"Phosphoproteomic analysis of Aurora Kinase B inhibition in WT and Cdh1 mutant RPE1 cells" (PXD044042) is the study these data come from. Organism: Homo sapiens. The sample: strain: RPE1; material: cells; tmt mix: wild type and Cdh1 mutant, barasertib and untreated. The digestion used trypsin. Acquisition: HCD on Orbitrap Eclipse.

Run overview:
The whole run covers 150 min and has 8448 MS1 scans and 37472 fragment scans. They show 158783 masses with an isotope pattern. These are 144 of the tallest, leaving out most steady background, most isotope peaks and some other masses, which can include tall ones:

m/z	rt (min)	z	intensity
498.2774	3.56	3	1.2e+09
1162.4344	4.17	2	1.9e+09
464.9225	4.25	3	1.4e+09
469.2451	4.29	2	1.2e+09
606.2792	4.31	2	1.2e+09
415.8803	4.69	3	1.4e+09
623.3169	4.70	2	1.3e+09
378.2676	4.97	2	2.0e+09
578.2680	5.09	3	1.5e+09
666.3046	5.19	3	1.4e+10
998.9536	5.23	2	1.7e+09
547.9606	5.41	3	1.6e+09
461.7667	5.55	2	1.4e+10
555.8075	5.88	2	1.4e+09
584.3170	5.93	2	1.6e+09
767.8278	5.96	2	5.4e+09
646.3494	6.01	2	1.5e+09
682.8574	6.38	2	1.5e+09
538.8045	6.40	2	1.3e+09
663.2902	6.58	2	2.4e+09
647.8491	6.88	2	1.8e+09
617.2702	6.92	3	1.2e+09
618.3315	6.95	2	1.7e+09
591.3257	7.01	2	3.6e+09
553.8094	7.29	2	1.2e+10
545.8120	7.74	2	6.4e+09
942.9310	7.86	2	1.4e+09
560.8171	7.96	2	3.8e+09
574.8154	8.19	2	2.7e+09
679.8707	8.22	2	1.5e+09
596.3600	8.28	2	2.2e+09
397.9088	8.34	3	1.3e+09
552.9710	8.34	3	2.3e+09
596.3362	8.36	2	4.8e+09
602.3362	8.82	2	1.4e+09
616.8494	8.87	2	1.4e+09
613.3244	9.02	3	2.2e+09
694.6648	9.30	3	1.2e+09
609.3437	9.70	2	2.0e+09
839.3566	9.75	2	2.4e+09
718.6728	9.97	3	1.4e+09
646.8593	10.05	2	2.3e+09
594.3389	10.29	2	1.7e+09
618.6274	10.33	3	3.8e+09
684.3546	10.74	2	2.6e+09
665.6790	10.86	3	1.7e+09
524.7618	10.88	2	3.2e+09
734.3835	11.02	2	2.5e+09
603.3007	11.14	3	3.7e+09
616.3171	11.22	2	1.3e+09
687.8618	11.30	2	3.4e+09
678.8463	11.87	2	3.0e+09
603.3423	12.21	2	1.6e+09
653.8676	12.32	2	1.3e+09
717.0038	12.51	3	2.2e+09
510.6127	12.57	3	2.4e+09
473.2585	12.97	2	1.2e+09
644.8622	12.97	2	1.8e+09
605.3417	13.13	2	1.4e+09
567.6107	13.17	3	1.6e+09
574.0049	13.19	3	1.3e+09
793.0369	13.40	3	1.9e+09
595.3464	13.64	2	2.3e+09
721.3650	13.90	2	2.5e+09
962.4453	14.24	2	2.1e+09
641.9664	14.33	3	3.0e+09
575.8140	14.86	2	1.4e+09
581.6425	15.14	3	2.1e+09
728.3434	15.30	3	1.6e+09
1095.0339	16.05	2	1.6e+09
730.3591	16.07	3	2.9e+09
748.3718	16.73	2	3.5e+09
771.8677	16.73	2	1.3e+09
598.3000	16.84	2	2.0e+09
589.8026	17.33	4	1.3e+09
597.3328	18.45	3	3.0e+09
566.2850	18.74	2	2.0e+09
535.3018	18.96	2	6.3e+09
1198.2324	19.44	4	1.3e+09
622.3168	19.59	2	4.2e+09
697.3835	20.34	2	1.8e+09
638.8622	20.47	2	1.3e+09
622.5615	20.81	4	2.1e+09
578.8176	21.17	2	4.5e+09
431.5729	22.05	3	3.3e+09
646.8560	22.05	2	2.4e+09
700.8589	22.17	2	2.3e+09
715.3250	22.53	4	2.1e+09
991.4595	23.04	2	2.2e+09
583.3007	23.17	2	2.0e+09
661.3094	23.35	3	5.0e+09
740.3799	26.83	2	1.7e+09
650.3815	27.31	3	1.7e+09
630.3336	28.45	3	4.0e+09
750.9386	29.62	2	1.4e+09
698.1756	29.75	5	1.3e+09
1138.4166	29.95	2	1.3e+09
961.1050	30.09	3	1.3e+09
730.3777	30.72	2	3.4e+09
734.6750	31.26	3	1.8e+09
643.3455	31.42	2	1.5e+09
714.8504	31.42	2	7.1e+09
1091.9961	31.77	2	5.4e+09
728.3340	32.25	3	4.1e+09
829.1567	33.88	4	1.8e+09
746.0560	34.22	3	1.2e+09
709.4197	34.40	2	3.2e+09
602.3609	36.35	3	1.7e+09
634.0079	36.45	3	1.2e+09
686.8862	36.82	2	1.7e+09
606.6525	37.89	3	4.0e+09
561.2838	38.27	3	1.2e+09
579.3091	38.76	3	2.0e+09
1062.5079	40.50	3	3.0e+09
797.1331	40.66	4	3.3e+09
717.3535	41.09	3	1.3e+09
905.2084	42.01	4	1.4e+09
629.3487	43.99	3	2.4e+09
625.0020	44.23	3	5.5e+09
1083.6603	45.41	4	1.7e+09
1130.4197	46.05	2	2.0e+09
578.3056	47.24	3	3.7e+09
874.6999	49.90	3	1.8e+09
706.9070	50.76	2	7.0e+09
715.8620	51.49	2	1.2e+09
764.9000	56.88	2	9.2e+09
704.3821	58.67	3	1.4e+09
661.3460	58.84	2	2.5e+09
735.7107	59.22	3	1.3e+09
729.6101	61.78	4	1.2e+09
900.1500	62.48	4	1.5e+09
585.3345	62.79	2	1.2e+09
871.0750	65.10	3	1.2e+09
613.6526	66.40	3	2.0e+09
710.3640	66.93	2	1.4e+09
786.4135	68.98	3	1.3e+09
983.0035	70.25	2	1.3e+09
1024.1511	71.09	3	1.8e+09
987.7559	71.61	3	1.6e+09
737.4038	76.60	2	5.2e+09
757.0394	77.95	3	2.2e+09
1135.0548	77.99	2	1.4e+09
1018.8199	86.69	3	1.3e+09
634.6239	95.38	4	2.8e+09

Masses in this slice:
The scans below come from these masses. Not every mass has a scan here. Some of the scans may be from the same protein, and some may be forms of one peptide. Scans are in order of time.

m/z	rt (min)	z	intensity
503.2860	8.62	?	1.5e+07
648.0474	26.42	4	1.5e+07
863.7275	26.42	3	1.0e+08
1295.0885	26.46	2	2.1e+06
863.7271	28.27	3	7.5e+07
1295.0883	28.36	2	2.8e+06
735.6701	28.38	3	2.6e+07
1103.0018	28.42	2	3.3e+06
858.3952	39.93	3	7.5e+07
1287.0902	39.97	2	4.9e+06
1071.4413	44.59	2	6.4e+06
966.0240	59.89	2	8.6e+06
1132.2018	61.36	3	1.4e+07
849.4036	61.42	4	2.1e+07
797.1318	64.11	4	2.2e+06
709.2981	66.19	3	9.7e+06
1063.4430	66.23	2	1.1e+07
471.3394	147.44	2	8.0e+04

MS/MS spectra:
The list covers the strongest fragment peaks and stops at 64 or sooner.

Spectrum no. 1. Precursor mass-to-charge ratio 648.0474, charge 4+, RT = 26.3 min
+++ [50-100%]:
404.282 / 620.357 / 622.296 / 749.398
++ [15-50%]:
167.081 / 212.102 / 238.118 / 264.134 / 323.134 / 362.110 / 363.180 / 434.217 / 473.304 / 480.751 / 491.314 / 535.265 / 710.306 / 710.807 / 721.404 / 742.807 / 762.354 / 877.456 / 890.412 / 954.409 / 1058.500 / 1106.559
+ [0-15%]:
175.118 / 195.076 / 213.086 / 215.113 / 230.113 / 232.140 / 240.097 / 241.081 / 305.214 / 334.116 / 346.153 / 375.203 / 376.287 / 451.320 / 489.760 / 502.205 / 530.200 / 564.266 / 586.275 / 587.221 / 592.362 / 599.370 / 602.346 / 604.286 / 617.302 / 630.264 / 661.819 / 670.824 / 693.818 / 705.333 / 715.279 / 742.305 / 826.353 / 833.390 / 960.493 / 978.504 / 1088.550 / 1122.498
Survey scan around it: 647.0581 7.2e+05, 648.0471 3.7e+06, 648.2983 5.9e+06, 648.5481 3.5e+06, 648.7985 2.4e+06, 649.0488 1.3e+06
Likeliest peptide: [TMTpro]-VSEEQTQPPS[Phospho]PAGAGM[Oxidation]STAMGR (firm)
Protein: Gamma-interferon-inducible protein 16 (IFI16, Q16666)
Assignments:
* 175.118 = y1
* 232.140 = y2
* 363.180 = y3
* 434.217 = y4
* 535.265 = y5
* 622.296 = y6
* 826.353 = y8
* 954.409 = y10
* 1122.498 = y12
* 742.305 = y15++
* 404.282 = b1
* 491.314 = b2
* 620.357 = b3
* 749.398 = b4
* 877.456 = b5
* 978.504 = b6
* 1106.559 = b7
* 215.113 = y2-NH3
* 346.153 = y3-NH3
* 604.286 = y6-H2O
* 705.333 = y7-CH4SO
* 762.354 = y8-CH4SO
* 833.390 = y9-CH4SO
* 890.412 = y10-CH4SO
* 1058.500 = y12-CH4SO
* 710.306 = y15-CH4SO++
* 473.304 = b2-H2O
* 602.346 = b3-H2O
* 960.493 = b6-H2O
* 1088.550 = b7-H2O
* 376.287 = a1
* 592.362 = a3
* 721.404 = a4
* 212.102 = internal QT-H2O
* 230.113 = internal QT
* 362.110 = internal PPS[Phospho]
* 530.200 = internal PPS[Phospho]PA
* 587.221 = internal PPS[Phospho]PAG
* 305.214 = cleaved tag
* 710.807 = y15-CH4SO++ isotope
* 742.807 = y15++ isotope

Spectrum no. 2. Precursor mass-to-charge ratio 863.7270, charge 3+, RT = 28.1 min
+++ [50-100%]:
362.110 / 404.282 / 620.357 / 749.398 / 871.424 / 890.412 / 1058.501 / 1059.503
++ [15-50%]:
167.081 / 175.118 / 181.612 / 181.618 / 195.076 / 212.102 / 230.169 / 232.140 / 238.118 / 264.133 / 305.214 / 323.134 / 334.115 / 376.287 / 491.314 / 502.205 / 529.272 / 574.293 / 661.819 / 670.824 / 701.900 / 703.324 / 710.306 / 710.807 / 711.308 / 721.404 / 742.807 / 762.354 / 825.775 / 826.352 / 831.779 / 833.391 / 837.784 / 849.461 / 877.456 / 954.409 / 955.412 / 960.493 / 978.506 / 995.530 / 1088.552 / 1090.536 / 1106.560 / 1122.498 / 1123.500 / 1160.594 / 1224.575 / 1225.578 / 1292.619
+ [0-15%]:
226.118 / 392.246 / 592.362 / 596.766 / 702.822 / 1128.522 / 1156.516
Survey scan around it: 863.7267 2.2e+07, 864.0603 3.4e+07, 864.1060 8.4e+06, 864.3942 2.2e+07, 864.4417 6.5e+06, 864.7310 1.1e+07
The same neutral mass as scan 1, at another charge, but 2 min later. Recurring here: scan 1's b5, b6, b7, y1, y2, y8, y10 and y12.
Likeliest peptide: [TMTpro]-VSEEQTQPPS[Phospho]PAGAGM[Oxidation]STAMGR (tentative); alternatively [TMTpro]-VSEEQTQPPS[Phospho]PAGAGMSTAM[Oxidation]GR (speculative)
The site of the modification is ambiguous.
Protein: Gamma-interferon-inducible protein 16 (IFI16, Q16666)
Assignments, assuming the first:
* 175.118 = y1
* 232.140 = y2
* 826.352 = y8
* 954.409 = y10
* 1122.498 = y12
* 404.282 = b1
* 491.314 = b2
* 620.357 = b3
* 749.398 = b4
* 877.456 = b5
* 978.506 = b6
* 1106.560 = b7
* 762.354 = y8-CH4SO
* 833.391 = y9-CH4SO
* 890.412 = y10-CH4SO
* 1058.501 = y12-CH4SO
* 960.493 = b6-H2O
* 1088.552 = b7-H2O
* 376.287 = a1
* 592.362 = a3
* 721.404 = a4
* 849.461 = a5
* 226.118 = internal PAG
* 362.110 = internal PPS[Phospho]
* 305.214 = cleaved tag
* 955.412 = y10 isotope
* 1059.503 = y12-CH4SO isotope
* 1123.500 = y12 isotope

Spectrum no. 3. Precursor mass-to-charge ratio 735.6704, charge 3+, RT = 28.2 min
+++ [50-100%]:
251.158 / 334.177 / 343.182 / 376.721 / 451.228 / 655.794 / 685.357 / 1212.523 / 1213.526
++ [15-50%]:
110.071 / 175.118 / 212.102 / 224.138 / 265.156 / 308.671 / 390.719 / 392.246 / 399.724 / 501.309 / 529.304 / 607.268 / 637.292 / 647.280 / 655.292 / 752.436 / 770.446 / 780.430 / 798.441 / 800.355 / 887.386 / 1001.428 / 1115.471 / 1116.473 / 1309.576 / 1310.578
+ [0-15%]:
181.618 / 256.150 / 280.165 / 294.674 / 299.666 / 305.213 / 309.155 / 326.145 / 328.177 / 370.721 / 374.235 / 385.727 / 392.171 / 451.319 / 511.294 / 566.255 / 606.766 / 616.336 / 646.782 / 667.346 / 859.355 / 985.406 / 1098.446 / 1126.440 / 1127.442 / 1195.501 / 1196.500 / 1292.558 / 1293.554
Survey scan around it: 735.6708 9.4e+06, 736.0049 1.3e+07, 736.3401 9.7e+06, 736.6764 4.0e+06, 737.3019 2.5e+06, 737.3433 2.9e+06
Likeliest peptide: [TMTpro]-SHSS[Phospho]LPPNNSYADFER (good)
Protein: Death-associated protein kinase 3 (DAPK3, O43293)
Assignments:
* 175.118 = y1
* 451.228 = y3
* 566.255 = y4
* 637.292 = y5
* 800.355 = y6
* 887.386 = y7
* 1001.428 = y8
* 1115.471 = y9
* 1212.523 = y10
* 606.766 = y10++
* 1309.576 = y11
* 655.292 = y11++
* 392.246 = b1
* 529.304 = b2
* 265.156 = b2++
* 616.336 = b3
* 308.671 = b3++
* 392.171 = b4++
* 1098.446 = y9-NH3
* 1195.501 = y10-NH3
* 1292.558 = y11-NH3
* 646.782 = y11-NH3++
* 511.294 = b2-H2O
* 256.150 = b2-H2O++
* 299.666 = b3-H2O++
* 685.357 = b4-H3PO4
* 343.182 = b4-H3PO4++
* 798.441 = b5-H3PO4
* 399.724 = b5-H3PO4++
* 501.309 = a2
* 212.102 = internal PN
* 309.155 = internal PPN
* 326.145 = internal PNN
* 647.280 = internal PNNSYA
* 110.071 = imm(H)
* 305.213 = cleaved tag
* 1116.473 = y9 isotope
* 1196.500 = y10-NH3 isotope
* 1213.526 = y10 isotope

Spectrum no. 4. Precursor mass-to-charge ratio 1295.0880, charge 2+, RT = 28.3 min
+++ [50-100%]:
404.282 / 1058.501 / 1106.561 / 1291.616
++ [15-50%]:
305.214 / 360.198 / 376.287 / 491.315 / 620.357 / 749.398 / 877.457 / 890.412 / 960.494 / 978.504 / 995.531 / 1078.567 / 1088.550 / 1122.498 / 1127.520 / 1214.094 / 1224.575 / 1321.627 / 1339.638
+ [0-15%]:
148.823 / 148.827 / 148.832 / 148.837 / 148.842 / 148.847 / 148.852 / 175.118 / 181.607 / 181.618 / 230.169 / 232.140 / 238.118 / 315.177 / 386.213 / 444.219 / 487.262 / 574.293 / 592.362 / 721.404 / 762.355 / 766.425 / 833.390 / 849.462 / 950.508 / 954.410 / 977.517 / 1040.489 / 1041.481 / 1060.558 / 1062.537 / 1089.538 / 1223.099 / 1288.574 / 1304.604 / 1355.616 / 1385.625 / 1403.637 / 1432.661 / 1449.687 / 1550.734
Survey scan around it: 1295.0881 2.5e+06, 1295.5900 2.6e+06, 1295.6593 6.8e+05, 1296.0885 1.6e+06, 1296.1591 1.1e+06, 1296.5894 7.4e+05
Same neutral mass as scan 1, in a different charge state, but 2 min later. A modification may sit on another residue here, which would move the fragments between the two sites. The peaks in common include scan 1's b4, b5, b6, b7, y1, y2, y10 and y12.
Likeliest peptide: [TMTpro]-VSEEQTQPPS[Phospho]PAGAGMSTAM[Oxidation]GR (tentative); alternatively [TMTpro]-VSEEQTQPPS[Phospho]PAGAGM[Oxidation]STAMGR (tentative)
The site of the modification is ambiguous.
Protein: Gamma-interferon-inducible protein 16 (IFI16, Q16666)
Assignments, assuming the first:
* 175.118 = y1
* 232.140 = y2
* 954.410 = y10
* 1122.498 = y12
* 404.282 = b1
* 491.315 = b2
* 620.357 = b3
* 749.398 = b4
* 877.457 = b5
* 978.504 = b6
* 1106.561 = b7
* 315.177 = y3-CH4SO
* 386.213 = y4-CH4SO
* 487.262 = y5-CH4SO
* 574.293 = y6-CH4SO
* 762.355 = y8-CH4SO
* 833.390 = y9-CH4SO
* 890.412 = y10-CH4SO
* 1058.501 = y12-CH4SO
* 1288.574 = y14-H3PO4
* 1385.625 = y15-H3PO4
* 960.494 = b6-H2O
* 1088.550 = b7-H2O
* 1089.538 = b7-NH3
* 376.287 = a1
* 592.362 = a3
* 721.404 = a4
* 849.462 = a5
* 950.508 = a6
* 1078.567 = a7
* 305.214 = cleaved tag

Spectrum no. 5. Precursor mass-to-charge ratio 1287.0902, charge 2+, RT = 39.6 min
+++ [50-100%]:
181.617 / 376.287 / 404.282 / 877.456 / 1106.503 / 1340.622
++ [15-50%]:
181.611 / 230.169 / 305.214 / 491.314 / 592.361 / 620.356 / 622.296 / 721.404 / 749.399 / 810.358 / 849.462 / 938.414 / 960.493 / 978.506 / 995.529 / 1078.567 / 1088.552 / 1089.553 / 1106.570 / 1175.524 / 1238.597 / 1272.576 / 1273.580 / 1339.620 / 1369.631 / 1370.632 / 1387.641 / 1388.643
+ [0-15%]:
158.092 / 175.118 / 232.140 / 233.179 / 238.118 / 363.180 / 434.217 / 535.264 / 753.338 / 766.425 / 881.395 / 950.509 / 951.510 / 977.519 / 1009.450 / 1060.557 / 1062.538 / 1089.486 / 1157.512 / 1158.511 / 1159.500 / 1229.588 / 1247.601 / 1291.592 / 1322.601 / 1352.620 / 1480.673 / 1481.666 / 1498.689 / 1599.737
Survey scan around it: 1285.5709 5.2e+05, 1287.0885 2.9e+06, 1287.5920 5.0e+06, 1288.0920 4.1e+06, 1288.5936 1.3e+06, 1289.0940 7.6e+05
Against scan 1, the neutral mass is about 15.99 Da lighter. Recurring here: scan 1's b6, b7, y1, y2, y3, y4, y5 and y6. Shifted by that mass: scan 1's y8 to 810.358, y10 to 938.414, y12 to 1106.503.
Likeliest peptide: [TMTpro]-VSEEQTQPPS[Phospho]PAGAGMSTAMGR (firm)
Protein: Gamma-interferon-inducible protein 16 (IFI16, Q16666)
Assignments:
* 175.118 = y1
* 232.140 = y2
* 363.180 = y3
* 434.217 = y4
* 535.264 = y5
* 622.296 = y6
* 753.338 = y7
* 810.358 = y8
* 881.395 = y9
* 938.414 = y10
* 1009.450 = y11
* 1106.503 = y12
* 404.282 = b1
* 491.314 = b2
* 620.356 = b3
* 749.399 = b4
* 877.456 = b5
* 978.506 = b6
* 1106.570 = b7
* 158.092 = y1-NH3
* 1089.486 = y12-NH3
* 1175.524 = y13-H3PO4
* 1272.576 = y14-H3PO4
* 1369.631 = y15-H3PO4
* 960.493 = b6-H2O
* 1088.552 = b7-H2O
* 376.287 = a1
* 592.361 = a3
* 721.404 = a4
* 849.462 = a5
* 950.509 = a6
* 1078.567 = a7
* 305.214 = cleaved tag
* 1089.553 = b7-H2O isotope

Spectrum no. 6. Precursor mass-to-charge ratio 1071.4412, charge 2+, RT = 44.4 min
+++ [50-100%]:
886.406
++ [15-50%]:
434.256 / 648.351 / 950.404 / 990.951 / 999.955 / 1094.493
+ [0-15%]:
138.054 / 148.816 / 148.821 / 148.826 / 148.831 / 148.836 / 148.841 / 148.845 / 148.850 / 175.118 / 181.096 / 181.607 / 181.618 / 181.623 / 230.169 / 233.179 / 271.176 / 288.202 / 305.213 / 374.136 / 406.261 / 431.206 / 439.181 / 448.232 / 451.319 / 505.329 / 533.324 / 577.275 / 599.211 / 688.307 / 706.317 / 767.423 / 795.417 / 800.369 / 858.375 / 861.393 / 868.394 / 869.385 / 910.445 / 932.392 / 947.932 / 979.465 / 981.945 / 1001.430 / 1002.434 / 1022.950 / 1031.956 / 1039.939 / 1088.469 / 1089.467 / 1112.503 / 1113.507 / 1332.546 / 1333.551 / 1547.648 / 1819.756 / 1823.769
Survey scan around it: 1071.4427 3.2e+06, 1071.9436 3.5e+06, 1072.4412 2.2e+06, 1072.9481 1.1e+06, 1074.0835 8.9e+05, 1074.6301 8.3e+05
Likeliest peptide: [TMTpro]-EVDFDS[Phospho]DPM[Oxidation]EEC[Carbamidomethyl]LR (firm)
Protein: RNA exonuclease 1 homolog (REXO1, Q8N1G1)
Assignments:
* 175.118 = y1
* 288.202 = y2
* 448.232 = y3
* 577.275 = y4
* 706.317 = y5
* 950.404 = y7
* 434.256 = b1
* 533.324 = b2
* 648.351 = b3
* 795.417 = b4
* 910.445 = b5
* 271.176 = y2-NH3
* 431.206 = y3-NH3
* 688.307 = y5-H2O
* 886.406 = y7-CH4SO
* 932.392 = y7-H2O
* 1001.430 = y8-CH4SO
* 979.465 = b6-H3PO4
* 1094.493 = b7-H3PO4
* 406.261 = a1
* 505.329 = a2
* 767.423 = a4
* 374.136 = internal PM[Oxidation]E
* 305.213 = cleaved tag
* 1002.434 = y8-CH4SO isotope

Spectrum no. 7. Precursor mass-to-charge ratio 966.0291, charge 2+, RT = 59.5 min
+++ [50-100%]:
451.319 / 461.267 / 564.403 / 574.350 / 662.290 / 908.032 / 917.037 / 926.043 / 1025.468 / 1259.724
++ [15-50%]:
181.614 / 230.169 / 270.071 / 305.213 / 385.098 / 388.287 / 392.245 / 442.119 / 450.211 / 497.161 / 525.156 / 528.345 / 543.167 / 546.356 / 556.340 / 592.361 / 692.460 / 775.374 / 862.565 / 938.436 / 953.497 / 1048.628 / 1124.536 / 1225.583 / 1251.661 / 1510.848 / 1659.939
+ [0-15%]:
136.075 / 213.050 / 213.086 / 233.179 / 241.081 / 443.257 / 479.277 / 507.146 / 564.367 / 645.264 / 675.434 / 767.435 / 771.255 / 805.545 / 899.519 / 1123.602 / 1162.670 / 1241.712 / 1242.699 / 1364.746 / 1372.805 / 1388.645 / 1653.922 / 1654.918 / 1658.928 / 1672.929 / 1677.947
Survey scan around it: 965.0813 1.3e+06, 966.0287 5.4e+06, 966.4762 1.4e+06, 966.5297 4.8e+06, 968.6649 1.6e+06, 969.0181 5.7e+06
Likeliest peptide: [TMTpro]-SS[Phospho]LPNGEGLQLK[TMTpro] (good)
Protein: Protein phosphatase 1H (PPM1H, Q9ULR3)
Assignments:
* 451.319 = y1
* 564.403 = y2
* 692.460 = y3
* 805.545 = y4
* 862.565 = y5
* 1048.628 = y7
* 1162.670 = y8
* 1259.724 = y9
* 1372.805 = y10
* 392.245 = b1
* 675.434 = y3-NH3
* 1241.712 = y9-H2O
* 1242.699 = y9-NH3
* 461.267 = b2-H3PO4
* 574.350 = b3-H3PO4
* 917.037 = parent-H3PO4++
* 305.213 = cleaved tag

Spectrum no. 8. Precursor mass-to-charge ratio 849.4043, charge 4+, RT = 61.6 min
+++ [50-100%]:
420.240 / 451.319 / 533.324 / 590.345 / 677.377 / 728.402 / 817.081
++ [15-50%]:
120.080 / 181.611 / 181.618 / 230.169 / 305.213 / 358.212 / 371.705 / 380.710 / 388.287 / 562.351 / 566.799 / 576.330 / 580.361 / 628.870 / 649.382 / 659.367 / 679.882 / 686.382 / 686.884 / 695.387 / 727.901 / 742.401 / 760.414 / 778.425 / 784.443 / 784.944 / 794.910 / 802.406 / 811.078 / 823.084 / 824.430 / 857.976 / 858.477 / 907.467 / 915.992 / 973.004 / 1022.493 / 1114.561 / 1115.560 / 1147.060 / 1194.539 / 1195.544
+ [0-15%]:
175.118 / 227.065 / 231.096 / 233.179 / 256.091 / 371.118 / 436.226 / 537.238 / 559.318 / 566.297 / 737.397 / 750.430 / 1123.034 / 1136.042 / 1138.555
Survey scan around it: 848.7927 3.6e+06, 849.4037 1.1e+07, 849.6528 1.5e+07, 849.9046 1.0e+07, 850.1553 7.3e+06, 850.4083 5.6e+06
Likeliest peptide: [TMTpro]-DLGSTEDGDGTDDFLT[Phospho]DK[TMTpro]EDEK[TMTpro] (firm)
Protein: Surfeit locus protein 2 (SURF2, Q15527)
Assignments:
* 451.319 = y1
* 580.361 = y2
* 695.387 = y3
* 824.430 = y4
* 628.870 = y5++
* 686.382 = y6++
* 420.240 = b1
* 533.324 = b2
* 590.345 = b3
* 677.377 = b4
* 778.425 = b5
* 907.467 = b6
* 1022.493 = b7
* 1194.539 = b9
* 727.901 = y7-H3PO4++
* 784.443 = y8-H3PO4++
* 857.976 = y9-H3PO4++
* 973.004 = y11-H3PO4++
* 659.367 = b4-H2O
* 760.414 = b5-H2O
* 562.351 = a3
* 649.382 = a4
* 750.430 = a5
* 231.096 = internal TE
* 120.080 = imm(F)
* 305.213 = cleaved tag
* 686.884 = y6++ isotope
* 728.402 = y7-H3PO4++ isotope
* 784.944 = y8-H3PO4++ isotope
* 858.477 = y9-H3PO4++ isotope
* 1195.544 = b9 isotope

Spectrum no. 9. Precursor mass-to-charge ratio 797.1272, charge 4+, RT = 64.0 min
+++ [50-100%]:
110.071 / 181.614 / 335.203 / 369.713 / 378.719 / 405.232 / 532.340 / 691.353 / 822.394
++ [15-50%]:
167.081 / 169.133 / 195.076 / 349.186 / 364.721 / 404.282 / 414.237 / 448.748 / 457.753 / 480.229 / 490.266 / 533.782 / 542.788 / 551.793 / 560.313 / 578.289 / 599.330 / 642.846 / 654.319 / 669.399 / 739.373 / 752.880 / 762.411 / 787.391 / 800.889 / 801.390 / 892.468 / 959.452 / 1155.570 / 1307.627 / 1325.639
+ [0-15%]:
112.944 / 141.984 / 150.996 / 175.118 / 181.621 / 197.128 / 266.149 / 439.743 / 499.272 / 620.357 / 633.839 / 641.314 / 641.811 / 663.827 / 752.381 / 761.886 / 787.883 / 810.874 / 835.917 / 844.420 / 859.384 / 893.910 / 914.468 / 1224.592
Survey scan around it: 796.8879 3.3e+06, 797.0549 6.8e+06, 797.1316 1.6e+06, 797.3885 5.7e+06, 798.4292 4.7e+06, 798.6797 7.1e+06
Likeliest peptide: [TMTpro]-VQHSAS[Phospho]TSLSPSPVTS[Phospho]PVHMMGTGIGR (speculative); alternatively [TMTpro]-VQHS[Phospho]ASTSLSPSPVTS[Phospho]PVHMMGTGIGR (speculative); alternatively [TMTpro]-VQHSAST[Phospho]SLSPSPVTS[Phospho]PVHMMGTGIGR (speculative); alternatively [TMTpro]-VQHSASTS[Phospho]LSPSPVTS[Phospho]PVHMMGTGIGR (speculative)
The site of the modification is ambiguous.
Protein: Methyl-CpG-binding domain protein 5 (MBD5, Q9P267)
Assignments, assuming the first:
* 175.118 = y1
* 560.313 = y6
* 691.353 = y7
* 822.394 = y8
* 959.452 = y9
* 480.229 = y9++
* 1155.570 = y11
* 578.289 = y11++
* 404.282 = b1
* 532.340 = b2
* 669.399 = b3
* 335.203 = b3++
* 378.719 = b4++
* 414.237 = b5++
* 1224.592 = y12-H3PO4
* 1325.639 = y13-H3PO4
* 893.910 = y17-NH3++
* 369.713 = b4-H2O++
* 405.232 = b5-H2O++
* 448.748 = b6-H3PO4++
* 499.272 = b7-H3PO4++
* 542.788 = b8-H3PO4++
* 599.330 = b9-H3PO4++
* 642.846 = b10-H3PO4++
* 169.133 = internal PV-CO
* 197.128 = internal PV
* 110.071 = imm(H)

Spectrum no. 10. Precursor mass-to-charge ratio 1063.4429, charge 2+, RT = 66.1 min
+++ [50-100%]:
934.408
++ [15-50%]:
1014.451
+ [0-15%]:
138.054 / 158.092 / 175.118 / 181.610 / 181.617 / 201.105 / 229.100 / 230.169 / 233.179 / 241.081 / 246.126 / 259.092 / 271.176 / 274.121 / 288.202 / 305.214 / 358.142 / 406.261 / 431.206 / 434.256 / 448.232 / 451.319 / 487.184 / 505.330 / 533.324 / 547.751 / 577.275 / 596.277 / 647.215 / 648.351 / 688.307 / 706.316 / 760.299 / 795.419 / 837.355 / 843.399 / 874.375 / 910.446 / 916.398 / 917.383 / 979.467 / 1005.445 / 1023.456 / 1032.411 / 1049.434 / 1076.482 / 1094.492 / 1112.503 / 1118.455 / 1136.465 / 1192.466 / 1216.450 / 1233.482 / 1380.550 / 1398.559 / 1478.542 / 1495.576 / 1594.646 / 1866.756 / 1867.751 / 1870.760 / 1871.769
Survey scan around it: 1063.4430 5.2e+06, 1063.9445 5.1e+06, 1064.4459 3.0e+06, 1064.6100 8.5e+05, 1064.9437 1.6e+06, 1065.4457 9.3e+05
Against scan 6, the neutral mass is about 16.00 Da lighter. The peaks in common include scan 6's b3, b4, b5, y1, y2, y3, y4 and y5. Shifted by that mass: scan 6's y7 to 934.408.
Likeliest peptide: [TMTpro]-EVDFDS[Phospho]DPMEEC[Carbamidomethyl]LR (firm)
Protein: RNA exonuclease 1 homolog (REXO1, Q8N1G1)
Assignments:
* 175.118 = y1
* 288.202 = y2
* 448.232 = y3
* 577.275 = y4
* 706.316 = y5
* 837.355 = y6
* 934.408 = y7
* 1049.434 = y8
* 1478.542 = y11
* 434.256 = b1
* 533.324 = b2
* 648.351 = b3
* 795.419 = b4
* 910.446 = b5
* 1192.466 = b7
* 158.092 = y1-NH3
* 271.176 = y2-NH3
* 431.206 = y3-NH3
* 688.307 = y5-H2O
* 916.398 = y7-H2O
* 917.383 = y7-NH3
* 1032.411 = y8-NH3
* 1118.455 = y9-H3PO4
* 1233.482 = y10-H3PO4
* 1380.550 = y11-H3PO4
* 1495.576 = y12-H3PO4
* 1594.646 = y13-H3PO4
* 979.467 = b6-H3PO4
* 1094.492 = b7-H3PO4
* 406.261 = a1
* 505.330 = a2
* 1014.451 = parent-H3PO4++
* 201.105 = internal PM-CO
* 229.100 = internal PM
* 241.081 = internal EE-H2O
* 246.126 = internal C[Carbamidomethyl]L-CO
* 259.092 = internal EE
* 274.121 = internal C[Carbamidomethyl]L
* 358.142 = internal PME
* 487.184 = internal PMEE
* 647.215 = internal PMEEC[Carbamidomethyl]
* 760.299 = internal PMEEC[Carbamidomethyl]L
* 305.214 = cleaved tag

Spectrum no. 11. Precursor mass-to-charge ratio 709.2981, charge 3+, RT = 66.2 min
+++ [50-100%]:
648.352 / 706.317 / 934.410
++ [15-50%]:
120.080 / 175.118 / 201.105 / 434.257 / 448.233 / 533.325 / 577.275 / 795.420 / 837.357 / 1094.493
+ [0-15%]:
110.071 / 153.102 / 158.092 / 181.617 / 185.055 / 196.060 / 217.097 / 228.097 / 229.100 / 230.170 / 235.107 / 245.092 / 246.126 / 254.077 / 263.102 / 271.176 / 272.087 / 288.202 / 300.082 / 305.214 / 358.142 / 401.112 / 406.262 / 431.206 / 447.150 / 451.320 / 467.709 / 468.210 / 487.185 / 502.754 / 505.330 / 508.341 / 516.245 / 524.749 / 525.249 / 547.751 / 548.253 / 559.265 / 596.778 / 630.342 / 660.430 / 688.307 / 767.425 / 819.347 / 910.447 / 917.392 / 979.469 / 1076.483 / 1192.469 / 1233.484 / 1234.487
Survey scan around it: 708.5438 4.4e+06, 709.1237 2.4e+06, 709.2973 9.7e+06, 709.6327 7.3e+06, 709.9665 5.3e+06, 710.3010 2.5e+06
The same neutral mass as scan 10, at another charge and at about the same time. Shared peaks include scan 10's b7, y1, y2, y3, y4, y5, y6 and y7.
Likeliest peptide: [TMTpro]-EVDFDS[Phospho]DPMEEC[Carbamidomethyl]LR (firm)
Protein: RNA exonuclease 1 homolog (REXO1, Q8N1G1)
Assignments:
* 175.118 = y1
* 288.202 = y2
* 448.233 = y3
* 577.275 = y4
* 706.317 = y5
* 837.357 = y6
* 934.410 = y7
* 467.709 = y7++
* 434.257 = b1
* 533.325 = b2
* 648.352 = b3
* 795.420 = b4
* 910.447 = b5
* 1192.469 = b7
* 158.092 = y1-NH3
* 271.176 = y2-NH3
* 431.206 = y3-NH3
* 559.265 = y4-H2O
* 688.307 = y5-H2O
* 819.347 = y6-H2O
* 917.392 = y7-NH3
* 1233.484 = y10-H3PO4
* 630.342 = b3-H2O
* 979.469 = b6-H3PO4
* 1094.493 = b7-H3PO4
* 406.262 = a1
* 505.330 = a2
* 767.425 = a4
* 201.105 = internal PM-CO
* 229.100 = internal PM
* 235.107 = internal DF-CO
* 263.102 = internal DF
* 358.142 = internal PME
* 487.185 = internal PMEE
* 120.080 = imm(F)
* 305.214 = cleaved tag
* 468.210 = y7++ isotope
* 1234.487 = y10-H3PO4 isotope

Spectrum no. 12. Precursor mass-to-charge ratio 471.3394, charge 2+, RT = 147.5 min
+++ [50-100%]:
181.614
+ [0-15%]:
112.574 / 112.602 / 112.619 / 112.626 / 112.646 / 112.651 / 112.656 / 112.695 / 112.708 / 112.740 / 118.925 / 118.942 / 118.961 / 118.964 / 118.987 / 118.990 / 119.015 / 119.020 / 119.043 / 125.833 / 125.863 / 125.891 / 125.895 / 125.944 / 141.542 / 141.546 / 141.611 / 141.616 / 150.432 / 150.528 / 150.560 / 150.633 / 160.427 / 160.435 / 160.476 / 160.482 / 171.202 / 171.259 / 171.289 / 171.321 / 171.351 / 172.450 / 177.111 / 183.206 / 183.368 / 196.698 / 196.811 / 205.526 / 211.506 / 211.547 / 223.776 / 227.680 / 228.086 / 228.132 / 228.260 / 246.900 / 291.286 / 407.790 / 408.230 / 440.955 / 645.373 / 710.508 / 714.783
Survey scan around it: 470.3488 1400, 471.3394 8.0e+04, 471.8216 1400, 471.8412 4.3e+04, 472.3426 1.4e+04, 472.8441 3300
Likeliest peptide: no reliable match

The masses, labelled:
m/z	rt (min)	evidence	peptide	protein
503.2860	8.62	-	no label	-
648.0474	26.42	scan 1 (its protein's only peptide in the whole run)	[TMTpro]-VSEEQTQPPS[Phospho]PAGAGM[Oxidation]STAMGR	IFI16 (rests on one peptide)
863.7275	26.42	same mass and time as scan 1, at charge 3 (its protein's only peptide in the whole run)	[TMTpro]-VSEEQTQPPS[Phospho]PAGAGM[Oxidation]STAMGR	IFI16 (rests on one peptide)
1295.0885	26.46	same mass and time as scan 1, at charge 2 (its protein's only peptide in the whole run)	[TMTpro]-VSEEQTQPPS[Phospho]PAGAGM[Oxidation]STAMGR	IFI16 (rests on one peptide)
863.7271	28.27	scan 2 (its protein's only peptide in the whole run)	[TMTpro]-VSEEQTQPPS[Phospho]PAGAGM[Oxidation]STAMGR (site uncertain)	IFI16 (rests on one peptide)
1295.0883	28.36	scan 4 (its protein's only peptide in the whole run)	[TMTpro]-VSEEQTQPPS[Phospho]PAGAGMSTAM[Oxidation]GR (site uncertain)	IFI16 (rests on one peptide)
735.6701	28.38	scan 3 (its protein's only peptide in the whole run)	[TMTpro]-SHSS[Phospho]LPPNNSYADFER	DAPK3 (rests on one peptide)
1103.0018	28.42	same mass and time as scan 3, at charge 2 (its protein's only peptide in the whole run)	[TMTpro]-SHSS[Phospho]LPPNNSYADFER	DAPK3 (rests on one peptide)
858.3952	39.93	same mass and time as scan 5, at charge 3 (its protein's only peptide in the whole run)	[TMTpro]-VSEEQTQPPS[Phospho]PAGAGMSTAMGR	IFI16 (rests on one peptide)
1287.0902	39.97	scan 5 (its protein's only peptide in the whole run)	[TMTpro]-VSEEQTQPPS[Phospho]PAGAGMSTAMGR	IFI16 (rests on one peptide)
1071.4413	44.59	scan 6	[TMTpro]-EVDFDS[Phospho]DPM[Oxidation]EEC[Carbamidomethyl]LR	REXO1
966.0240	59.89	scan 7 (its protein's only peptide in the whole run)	[TMTpro]-SS[Phospho]LPNGEGLQLK[TMTpro]	PPM1H (rests on one peptide)
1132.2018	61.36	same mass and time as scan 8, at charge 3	[TMTpro]-DLGSTEDGDGTDDFLT[Phospho]DK[TMTpro]EDEK[TMTpro]	SURF2
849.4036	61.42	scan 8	[TMTpro]-DLGSTEDGDGTDDFLT[Phospho]DK[TMTpro]EDEK[TMTpro]	SURF2
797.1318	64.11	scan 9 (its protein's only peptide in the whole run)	[TMTpro]-VQHSAS[Phospho]TSLSPSPVTS[Phospho]PVHMMGTGIGR (site uncertain)	MBD5 (rests on one peptide)
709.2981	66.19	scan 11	[TMTpro]-EVDFDS[Phospho]DPMEEC[Carbamidomethyl]LR	REXO1
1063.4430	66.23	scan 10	[TMTpro]-EVDFDS[Phospho]DPMEEC[Carbamidomethyl]LR	REXO1
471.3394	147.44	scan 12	no label	-